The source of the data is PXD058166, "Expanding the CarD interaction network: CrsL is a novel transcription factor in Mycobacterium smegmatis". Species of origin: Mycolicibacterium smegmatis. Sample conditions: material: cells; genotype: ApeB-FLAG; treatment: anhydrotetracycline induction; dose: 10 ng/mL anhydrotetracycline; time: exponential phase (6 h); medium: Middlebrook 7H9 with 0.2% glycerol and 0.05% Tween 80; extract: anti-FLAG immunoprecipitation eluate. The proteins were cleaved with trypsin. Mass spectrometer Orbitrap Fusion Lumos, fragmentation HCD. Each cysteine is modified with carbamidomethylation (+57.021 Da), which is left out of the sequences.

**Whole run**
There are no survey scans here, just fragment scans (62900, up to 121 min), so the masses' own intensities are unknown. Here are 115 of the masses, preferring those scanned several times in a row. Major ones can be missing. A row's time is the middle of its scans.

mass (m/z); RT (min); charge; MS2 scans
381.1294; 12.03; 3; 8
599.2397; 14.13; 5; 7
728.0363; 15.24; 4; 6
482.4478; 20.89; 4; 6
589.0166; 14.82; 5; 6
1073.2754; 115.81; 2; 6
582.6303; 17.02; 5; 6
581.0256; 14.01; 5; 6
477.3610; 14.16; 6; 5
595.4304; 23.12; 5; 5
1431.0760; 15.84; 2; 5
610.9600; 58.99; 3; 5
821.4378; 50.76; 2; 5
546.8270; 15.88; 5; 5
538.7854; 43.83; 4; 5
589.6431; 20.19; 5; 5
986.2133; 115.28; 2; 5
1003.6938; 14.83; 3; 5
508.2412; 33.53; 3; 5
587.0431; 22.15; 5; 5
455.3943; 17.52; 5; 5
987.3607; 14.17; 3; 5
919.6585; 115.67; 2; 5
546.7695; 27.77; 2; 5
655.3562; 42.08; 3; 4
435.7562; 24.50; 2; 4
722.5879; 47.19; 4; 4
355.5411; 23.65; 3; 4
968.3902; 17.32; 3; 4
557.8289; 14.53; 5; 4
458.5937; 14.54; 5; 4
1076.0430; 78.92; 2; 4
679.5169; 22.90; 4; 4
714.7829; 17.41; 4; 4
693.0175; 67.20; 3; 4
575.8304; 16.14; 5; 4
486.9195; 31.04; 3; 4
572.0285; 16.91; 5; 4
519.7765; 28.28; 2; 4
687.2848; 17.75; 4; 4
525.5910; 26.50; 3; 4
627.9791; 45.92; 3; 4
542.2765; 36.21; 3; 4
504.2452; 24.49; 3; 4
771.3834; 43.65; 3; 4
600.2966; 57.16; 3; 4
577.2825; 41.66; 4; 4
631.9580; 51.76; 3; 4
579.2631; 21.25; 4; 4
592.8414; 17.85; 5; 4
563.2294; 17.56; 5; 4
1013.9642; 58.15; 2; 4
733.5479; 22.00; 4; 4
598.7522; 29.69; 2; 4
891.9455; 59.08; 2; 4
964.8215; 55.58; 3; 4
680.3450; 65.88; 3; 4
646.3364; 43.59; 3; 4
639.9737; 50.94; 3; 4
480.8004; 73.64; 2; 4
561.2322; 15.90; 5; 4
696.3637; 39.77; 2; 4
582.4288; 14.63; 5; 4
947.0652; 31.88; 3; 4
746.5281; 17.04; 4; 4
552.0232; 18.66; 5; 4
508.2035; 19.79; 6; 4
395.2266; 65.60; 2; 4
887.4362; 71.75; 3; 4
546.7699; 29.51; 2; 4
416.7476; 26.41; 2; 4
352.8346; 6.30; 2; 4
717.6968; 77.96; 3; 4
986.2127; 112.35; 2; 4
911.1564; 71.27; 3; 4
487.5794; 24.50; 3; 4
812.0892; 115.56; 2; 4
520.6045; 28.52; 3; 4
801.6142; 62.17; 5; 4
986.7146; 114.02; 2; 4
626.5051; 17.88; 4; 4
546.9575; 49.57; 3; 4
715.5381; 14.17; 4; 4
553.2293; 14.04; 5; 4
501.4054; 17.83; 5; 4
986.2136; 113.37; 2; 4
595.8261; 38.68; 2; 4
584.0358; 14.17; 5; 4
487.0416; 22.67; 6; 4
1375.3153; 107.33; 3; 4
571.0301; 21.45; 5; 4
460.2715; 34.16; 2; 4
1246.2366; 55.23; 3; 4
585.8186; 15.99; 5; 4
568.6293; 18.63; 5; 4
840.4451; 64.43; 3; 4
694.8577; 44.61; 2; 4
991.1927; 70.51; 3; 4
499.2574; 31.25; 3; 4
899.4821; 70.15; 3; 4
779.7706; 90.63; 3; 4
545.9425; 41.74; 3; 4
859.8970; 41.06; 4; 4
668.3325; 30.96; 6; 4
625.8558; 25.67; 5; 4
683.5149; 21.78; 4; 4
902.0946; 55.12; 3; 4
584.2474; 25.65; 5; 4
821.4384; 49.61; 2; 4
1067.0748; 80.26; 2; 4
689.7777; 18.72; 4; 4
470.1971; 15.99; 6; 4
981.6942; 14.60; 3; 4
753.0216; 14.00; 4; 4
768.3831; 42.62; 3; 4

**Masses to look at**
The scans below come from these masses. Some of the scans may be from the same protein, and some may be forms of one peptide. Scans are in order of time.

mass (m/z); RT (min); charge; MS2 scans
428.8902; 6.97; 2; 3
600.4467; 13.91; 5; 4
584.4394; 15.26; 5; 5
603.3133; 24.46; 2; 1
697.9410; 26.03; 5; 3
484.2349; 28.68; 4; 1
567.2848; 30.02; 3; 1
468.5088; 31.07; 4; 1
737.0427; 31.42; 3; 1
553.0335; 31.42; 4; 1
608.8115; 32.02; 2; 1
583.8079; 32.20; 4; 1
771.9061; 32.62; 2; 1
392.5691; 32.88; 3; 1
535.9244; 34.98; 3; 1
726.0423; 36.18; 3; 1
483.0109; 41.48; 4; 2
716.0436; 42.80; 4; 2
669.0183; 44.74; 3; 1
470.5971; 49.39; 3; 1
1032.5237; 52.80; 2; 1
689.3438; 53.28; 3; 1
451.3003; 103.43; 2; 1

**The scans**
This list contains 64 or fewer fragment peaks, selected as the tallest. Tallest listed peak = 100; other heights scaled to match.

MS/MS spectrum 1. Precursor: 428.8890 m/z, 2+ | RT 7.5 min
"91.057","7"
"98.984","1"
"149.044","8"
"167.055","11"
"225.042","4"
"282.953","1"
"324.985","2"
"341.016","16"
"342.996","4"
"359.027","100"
Annotated peaks: none made
Call: not identified

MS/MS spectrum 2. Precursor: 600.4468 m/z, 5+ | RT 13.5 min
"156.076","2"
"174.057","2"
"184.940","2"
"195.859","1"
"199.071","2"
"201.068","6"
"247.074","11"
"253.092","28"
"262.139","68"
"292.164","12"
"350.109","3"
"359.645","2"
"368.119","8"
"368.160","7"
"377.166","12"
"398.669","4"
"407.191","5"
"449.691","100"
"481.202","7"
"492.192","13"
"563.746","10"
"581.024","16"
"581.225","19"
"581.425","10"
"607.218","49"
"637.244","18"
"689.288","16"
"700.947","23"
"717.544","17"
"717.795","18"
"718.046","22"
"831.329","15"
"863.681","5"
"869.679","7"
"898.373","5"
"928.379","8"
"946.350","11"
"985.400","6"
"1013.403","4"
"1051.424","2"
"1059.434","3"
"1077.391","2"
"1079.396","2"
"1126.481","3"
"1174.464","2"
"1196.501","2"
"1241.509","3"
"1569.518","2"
Annotated peaks: none made
Call: unknown

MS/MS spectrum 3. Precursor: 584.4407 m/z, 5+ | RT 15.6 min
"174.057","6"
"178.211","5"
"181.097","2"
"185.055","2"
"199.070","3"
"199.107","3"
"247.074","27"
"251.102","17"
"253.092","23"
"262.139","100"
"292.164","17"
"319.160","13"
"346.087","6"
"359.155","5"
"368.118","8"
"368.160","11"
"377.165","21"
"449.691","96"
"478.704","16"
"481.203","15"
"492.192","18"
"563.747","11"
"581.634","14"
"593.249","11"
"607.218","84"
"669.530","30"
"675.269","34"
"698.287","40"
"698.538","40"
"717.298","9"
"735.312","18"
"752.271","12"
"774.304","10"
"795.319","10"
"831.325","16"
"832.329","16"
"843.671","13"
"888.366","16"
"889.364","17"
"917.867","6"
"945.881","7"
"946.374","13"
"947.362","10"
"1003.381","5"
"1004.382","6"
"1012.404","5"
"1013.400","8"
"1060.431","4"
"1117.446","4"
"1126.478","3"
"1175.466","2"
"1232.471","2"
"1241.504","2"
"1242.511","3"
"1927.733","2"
Annotated peaks: none made
Call: unassigned

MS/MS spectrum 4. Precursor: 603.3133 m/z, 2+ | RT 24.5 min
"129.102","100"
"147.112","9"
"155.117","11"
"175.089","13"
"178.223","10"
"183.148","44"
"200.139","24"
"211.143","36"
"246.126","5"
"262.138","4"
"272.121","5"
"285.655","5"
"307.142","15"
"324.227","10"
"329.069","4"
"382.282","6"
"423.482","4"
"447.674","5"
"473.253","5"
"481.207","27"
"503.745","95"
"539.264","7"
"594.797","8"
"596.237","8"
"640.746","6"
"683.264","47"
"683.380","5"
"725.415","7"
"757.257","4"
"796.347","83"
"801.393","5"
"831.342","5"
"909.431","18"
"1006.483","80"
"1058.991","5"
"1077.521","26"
Annotated peaks: none made
Call: none found

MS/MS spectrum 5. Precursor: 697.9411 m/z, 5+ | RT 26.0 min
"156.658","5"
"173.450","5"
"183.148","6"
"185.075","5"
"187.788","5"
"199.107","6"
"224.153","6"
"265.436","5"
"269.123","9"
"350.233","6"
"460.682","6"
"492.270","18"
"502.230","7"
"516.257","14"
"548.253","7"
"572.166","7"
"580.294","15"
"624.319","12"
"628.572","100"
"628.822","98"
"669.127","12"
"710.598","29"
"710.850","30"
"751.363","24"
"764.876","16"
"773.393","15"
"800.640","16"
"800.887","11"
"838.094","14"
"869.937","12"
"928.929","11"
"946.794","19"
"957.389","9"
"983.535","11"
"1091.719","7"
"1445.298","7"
Annotated peaks: none made
Call: not identified

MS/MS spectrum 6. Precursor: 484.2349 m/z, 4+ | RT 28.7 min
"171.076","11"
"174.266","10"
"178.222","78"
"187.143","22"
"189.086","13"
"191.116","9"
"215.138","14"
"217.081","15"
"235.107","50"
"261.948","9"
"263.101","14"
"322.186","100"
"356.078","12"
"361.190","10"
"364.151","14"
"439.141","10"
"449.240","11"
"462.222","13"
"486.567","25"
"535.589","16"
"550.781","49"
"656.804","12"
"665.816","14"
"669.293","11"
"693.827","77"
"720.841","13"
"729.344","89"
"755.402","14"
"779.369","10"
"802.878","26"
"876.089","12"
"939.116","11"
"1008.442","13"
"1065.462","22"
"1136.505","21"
Annotated peaks: y2 322.19; y6^2 361.19; y9^2 550.78; y12^2 693.83; y13^2 729.34; y13^3 486.57; y14^2 802.88; y14^3 535.59; b2 215.14; y11-17^2 656.80; a2 187.14; internal TD-28 189.09; internal TD 217.08; internal DF-28 235.11; internal DF 263.10; internal TDF 364.15
Call: ITDFAGNDHLEAGRDFR
Estimated probability: 90%

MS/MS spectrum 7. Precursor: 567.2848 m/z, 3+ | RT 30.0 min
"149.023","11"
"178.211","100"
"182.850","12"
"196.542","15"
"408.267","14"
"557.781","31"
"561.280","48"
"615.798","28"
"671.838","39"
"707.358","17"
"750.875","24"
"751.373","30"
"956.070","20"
Annotated peaks: y8^2 557.78; y10^2 671.84; y11^2 707.36; y12^2 750.88; prec-18^3 561.28; y12^2 isotope 751.37
Call: QASALDIQREYYSR
Estimated probability: 90%

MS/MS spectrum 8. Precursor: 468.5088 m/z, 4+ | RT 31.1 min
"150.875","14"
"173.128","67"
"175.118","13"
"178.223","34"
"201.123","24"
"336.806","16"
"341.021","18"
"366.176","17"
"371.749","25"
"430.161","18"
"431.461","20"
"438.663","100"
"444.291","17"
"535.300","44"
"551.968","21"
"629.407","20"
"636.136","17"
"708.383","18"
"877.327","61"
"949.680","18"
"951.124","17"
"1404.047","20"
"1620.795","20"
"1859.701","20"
Annotated peaks: y1 175.12; y4 444.29; y6 629.41; y7^2 371.75; y10^2 535.30; b2 201.12; a2 173.13; internal EVH 366.18
Call: TVEVHVHPDDLGKVIGR
Estimated probability: 90%

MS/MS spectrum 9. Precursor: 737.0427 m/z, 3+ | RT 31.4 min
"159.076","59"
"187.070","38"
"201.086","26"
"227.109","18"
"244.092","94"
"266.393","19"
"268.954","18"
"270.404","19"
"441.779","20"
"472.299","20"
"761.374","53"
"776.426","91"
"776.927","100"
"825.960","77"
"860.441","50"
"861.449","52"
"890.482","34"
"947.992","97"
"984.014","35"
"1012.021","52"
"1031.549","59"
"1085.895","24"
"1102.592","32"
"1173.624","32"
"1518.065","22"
Annotated peaks: y8^2 472.30; y14^2 776.43; y15^2 825.96; y16^2 890.48; y17^2 947.99; y19^2 1012.02; b2 187.07; b3 244.09; a2 159.08; y14^2 isotope 776.93
Call: DAGADEVADAHVDKIIVTQNK
Estimated probability: 90%

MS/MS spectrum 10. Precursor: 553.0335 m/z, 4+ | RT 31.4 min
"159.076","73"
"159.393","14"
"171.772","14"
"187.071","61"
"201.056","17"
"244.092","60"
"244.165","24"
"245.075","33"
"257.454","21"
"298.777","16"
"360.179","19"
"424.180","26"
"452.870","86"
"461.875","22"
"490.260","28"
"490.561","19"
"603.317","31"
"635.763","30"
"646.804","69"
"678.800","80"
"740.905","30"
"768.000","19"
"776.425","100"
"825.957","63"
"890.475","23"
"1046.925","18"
Same neutral mass as scan 9, at another charge and at about the same time. Shared peaks include scan 9's b2, b3, y14^2, y15^2 and y16^2.
Annotated peaks: y4 490.26; y13^2 740.91; y14^2 776.43; y15^2 825.96; y16^2 890.48; b2 187.07; b3 244.09; a2 159.08; internal DE 245.08
Call: DAGADEVADAHVDKIIVTQNK
Estimated probability: 90%

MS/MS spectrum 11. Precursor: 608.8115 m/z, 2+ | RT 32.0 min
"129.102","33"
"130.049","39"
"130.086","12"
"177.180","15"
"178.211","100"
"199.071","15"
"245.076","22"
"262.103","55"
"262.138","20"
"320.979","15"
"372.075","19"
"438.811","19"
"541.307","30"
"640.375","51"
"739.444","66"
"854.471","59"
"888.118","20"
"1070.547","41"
Annotated peaks: y2 262.10; b5 541.31; b6 640.38; b7 739.44; b8 854.47; b10 1070.55; y1-17 130.05; y2-17 245.08
Call: GIRVDVVDTDQ
Estimated probability: 99%

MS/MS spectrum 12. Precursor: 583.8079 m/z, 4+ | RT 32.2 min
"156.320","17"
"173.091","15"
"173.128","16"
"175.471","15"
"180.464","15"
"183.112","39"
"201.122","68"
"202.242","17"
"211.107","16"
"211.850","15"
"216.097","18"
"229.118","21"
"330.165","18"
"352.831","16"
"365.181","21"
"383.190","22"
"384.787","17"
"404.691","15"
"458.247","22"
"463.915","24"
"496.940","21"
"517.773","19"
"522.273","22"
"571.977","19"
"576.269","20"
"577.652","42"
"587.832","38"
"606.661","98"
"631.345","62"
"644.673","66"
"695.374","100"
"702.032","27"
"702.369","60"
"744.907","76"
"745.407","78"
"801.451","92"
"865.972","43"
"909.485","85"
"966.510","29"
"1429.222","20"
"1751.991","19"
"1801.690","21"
Annotated peaks: y10^2 587.83; y11^2 631.35; y12^2 695.37; y12^3 463.92; y13^2 744.91; y13^3 496.94; y14^2 801.45; y15^2 865.97; y15^3 577.65; y16^2 909.49; y16^3 606.66; y17^2 966.51; y17^3 644.67; y19^3 702.03; b2 229.12; b2-18 211.11; b4-18 383.19; a2 201.12; internal AT 173.09; internal TN 216.10; internal SEL 330.17; y19^3 isotope 702.37; y13^2 isotope 745.41
Call: EVATNSELVQSGKSEISELRR
Estimated probability: 90%

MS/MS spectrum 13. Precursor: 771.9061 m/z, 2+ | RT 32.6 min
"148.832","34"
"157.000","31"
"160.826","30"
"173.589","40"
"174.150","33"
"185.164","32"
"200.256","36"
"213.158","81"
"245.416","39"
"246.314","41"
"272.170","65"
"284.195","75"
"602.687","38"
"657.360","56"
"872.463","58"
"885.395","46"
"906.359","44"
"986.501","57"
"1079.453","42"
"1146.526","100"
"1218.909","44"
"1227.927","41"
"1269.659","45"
Annotated peaks: y2 272.17; y6 657.36; y9 986.50; y10 1146.53; b2 213.16; b3 284.20; a2 185.16
Call: VLAICNTNGSQIPR
Estimated probability: 99%

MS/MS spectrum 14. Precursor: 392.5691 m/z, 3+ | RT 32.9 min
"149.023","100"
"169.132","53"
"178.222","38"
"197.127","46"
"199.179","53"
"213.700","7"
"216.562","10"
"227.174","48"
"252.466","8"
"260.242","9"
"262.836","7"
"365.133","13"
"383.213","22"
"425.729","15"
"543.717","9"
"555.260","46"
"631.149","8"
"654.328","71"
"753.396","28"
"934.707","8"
Annotated peaks: y3 383.21; y5 555.26; y6 654.33; y7 753.40; y8^2 425.73; b2 227.17; a2 199.18; internal VP-28 169.13; internal VP 197.13
Call: LLVPVVGDAHR
Estimated probability: 99%

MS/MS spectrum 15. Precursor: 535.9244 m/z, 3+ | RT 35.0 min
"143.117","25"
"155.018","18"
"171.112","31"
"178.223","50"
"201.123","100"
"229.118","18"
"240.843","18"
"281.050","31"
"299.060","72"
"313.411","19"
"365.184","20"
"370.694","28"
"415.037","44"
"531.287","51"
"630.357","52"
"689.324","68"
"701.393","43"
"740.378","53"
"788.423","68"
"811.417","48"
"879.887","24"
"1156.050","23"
Annotated peaks: y6 740.38; y6^2 370.69; y7 811.42; y12^2 689.32; b2 229.12; a2 201.12
Call: DLDAGHWAPFSHPR
Estimated probability: 60%
Another precursor seems to contribute: VALSAVVADAR [z=2] - b2 171.11; y5 531.29; y6 630.36; y7 701.39; y8 788.42

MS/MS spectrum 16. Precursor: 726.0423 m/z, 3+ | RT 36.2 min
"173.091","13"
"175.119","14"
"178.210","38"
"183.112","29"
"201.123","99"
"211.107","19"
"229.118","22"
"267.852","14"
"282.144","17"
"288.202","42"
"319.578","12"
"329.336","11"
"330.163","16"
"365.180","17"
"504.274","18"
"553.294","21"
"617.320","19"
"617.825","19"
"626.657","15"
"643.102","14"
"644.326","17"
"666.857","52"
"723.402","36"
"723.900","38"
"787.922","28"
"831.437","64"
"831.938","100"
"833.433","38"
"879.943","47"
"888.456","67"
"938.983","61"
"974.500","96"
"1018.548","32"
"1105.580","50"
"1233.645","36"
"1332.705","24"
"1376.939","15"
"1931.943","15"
Relative to scan 12, the neutral mass is about 156.10 Da lighter. Recurring here: that scan's b2. Shifted by that mass, divided by the ion's charge: scan 12's y11^2 to 553.29 (y10^2 here), y12^2 to 617.32 (y11^2 here), y13^2 to 666.86 (y12^2 here), y14^2 to 723.40 (y13^2 here), y15^2 to 787.92 (y14^2 here).
Annotated peaks: y1 175.12; y2 288.20; y4 504.27; y7 833.43; y9 1018.55; y10 1105.58; y10^2 553.29; y11 1233.65; y11^2 617.32; y12 1332.71; y12^2 666.86; y13^2 723.40; y14^2 787.92; y15^2 831.44; y16^2 888.46; y17^2 938.98; y18^2 974.50; b2 229.12; y16-17^2 879.94; b2-18 211.11; b3-18 282.14; a2 201.12; internal AT 173.09; internal SEL 330.16; y11^2 isotope 617.83; y13^2 isotope 723.90; y15^2 isotope 831.94
Call: EVATNSELVQSGKSEISELR
Estimated probability: 99%

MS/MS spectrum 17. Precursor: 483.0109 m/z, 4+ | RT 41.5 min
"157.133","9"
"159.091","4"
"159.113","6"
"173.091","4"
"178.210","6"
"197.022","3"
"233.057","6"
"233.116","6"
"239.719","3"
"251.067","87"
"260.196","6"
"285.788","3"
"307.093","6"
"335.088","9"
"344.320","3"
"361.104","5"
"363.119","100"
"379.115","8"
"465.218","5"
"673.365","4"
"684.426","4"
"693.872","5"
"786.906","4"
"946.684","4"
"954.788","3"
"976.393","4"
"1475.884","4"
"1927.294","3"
Annotated peaks: y2 260.20; y6 684.43; y12^2 693.87; y13^2 786.91; a2 157.13; Imm-W 159.09
Call: AITAWAEEHHVPLVDLK
Estimated probability: 90%

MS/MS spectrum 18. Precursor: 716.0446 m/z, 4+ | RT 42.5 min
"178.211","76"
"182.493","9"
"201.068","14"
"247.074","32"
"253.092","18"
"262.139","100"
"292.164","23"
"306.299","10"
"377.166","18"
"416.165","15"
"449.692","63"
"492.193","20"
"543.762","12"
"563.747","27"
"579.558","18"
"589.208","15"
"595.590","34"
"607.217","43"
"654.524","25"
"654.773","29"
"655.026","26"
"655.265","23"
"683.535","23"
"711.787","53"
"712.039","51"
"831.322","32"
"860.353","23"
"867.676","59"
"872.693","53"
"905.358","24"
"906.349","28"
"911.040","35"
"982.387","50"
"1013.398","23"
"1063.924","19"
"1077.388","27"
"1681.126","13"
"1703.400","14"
Annotated peaks: none made
Call: unidentified

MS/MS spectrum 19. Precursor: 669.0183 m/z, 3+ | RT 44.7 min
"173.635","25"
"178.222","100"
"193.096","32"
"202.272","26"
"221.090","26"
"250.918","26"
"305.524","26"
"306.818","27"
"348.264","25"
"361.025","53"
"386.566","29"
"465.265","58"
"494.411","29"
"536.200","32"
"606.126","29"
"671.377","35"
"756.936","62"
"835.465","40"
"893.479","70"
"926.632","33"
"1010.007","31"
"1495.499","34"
Annotated peaks: y9^2 465.27; y13^2 671.38; y17^2 835.47; b2 221.09; a2 193.10
Call: GYDSAGIALIDGNGGLTVRR
Estimated probability: 60%

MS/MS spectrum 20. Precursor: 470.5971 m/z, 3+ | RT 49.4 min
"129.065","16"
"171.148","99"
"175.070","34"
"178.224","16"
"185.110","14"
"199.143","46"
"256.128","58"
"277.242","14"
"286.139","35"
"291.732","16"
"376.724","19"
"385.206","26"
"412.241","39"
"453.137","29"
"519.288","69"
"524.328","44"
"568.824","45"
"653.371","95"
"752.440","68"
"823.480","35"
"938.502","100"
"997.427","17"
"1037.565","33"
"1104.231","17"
Annotated peaks: y4 524.33; y5 653.37; y6 752.44; y6^2 376.72; y7 823.48; y7^2 412.24; y8 938.50; y9 1037.57; y9^2 519.29; y10^2 568.82; b2 175.07; b3-18 256.13; internal VV-28 171.15; internal VV 199.14; internal VDA 286.14; internal VVDA 385.21
Call: SSVVVDAVEHLVR
Estimated probability: 99%

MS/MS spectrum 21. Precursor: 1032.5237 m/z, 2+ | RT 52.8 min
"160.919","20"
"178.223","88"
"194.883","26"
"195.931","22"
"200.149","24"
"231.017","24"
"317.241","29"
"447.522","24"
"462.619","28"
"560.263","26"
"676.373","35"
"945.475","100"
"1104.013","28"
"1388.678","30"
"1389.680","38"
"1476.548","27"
Annotated peaks: y9 945.48; b6 676.37; b13 1388.68; b5-17 560.26; b13 isotope 1389.68
Call: QTLYAVSQDLPGDTFVGPR
Estimated probability: 60%

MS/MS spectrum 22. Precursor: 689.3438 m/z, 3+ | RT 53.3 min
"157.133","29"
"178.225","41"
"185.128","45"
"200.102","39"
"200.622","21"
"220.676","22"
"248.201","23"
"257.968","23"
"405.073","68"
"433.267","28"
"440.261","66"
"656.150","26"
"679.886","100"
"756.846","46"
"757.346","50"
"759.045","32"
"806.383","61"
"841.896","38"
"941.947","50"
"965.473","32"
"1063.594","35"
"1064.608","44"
Annotated peaks: y4 440.26; y9 965.47; y14^2 756.85; y15^2 806.38; y16^2 841.90; b2 185.13; a2 157.13; y14^2 isotope 757.35
Call: AIAQAVGEFVDHMEGAPPAR
Estimated probability: 90%

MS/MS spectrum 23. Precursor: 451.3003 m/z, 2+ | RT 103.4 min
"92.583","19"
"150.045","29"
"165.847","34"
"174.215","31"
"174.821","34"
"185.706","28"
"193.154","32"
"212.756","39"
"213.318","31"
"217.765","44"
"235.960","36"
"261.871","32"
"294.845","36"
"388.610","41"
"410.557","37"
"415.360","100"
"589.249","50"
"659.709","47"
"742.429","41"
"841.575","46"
Annotated peaks: none made
Call: no reliable match

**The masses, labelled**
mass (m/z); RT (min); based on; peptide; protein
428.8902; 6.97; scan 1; unlabelled; -
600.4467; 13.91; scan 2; unlabelled; -
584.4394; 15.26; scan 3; unlabelled; -
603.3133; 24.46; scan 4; unlabelled; -
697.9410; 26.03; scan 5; unlabelled; -
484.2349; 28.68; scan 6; ITDFAGNDHLEAGRDFR; glmS
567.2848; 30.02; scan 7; QASALDIQREYYSR; pafA
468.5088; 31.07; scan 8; TVEVHVHPDDLGKVIGR; khpA
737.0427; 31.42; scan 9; DAGADEVADAHVDKIIVTQNK; Extracellular solute-binding protein, family protein 5, putative (A0QQ65)
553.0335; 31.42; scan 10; DAGADEVADAHVDKIIVTQNK; Extracellular solute-binding protein, family protein 5, putative (A0QQ65)
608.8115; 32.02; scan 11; GIRVDVVDTDQ; khpA
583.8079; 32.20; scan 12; EVATNSELVQSGKSEISELRR; KRT14 of Homo sapiens (or a close relative), a contaminant
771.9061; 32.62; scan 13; VLAICNTNGSQIPR; glmS
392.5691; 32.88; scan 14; LLVPVVGDAHR; Xaa-Pro dipeptidyl-peptidase C-terminal domain-containing protein (I7FRY2)
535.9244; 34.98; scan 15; DLDAGHWAPFSHPR (uncertain); ephD, if the peptide is right
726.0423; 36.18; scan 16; EVATNSELVQSGKSEISELR; KRT14 of Homo sapiens (or a close relative), a contaminant
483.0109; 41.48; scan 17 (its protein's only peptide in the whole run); AITAWAEEHHVPLVDLK; octT (rests on one peptide)
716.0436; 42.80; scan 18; unlabelled; -
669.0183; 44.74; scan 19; GYDSAGIALIDGNGGLTVRR (uncertain); glmS, if the peptide is right
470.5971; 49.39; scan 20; SSVVVDAVEHLVR; khpA
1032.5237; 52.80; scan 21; QTLYAVSQDLPGDTFVGPR (uncertain); Retinol dehydrogenase 13 (A0R3D1), if the peptide is right
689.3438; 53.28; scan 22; AIAQAVGEFVDHMEGAPPAR; ephD
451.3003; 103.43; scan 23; unlabelled; -

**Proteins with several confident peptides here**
- Scans 6 and 13: 2 peptides of Glutamine--fructose-6-phosphate aminotransferase [isomerizing] (glmS, O68956). These scans cover residues 233-249 and 385-398 of its 628 residues. Scan 19 may belong here too.
- Scans 8, 11 and 20: 3 peptides of RNA-binding protein KhpA (khpA, I7FJ98). These scans cover residues 2-14, 35-51 and 70-80 of its 80 residues.
- Scans 12 and 16: 2 peptides of Keratin, type I cytoskeletal 14 (KRT14, P02533, Homo sapiens), a common contaminant. These scans cover residues 316-336 of its 472 residues.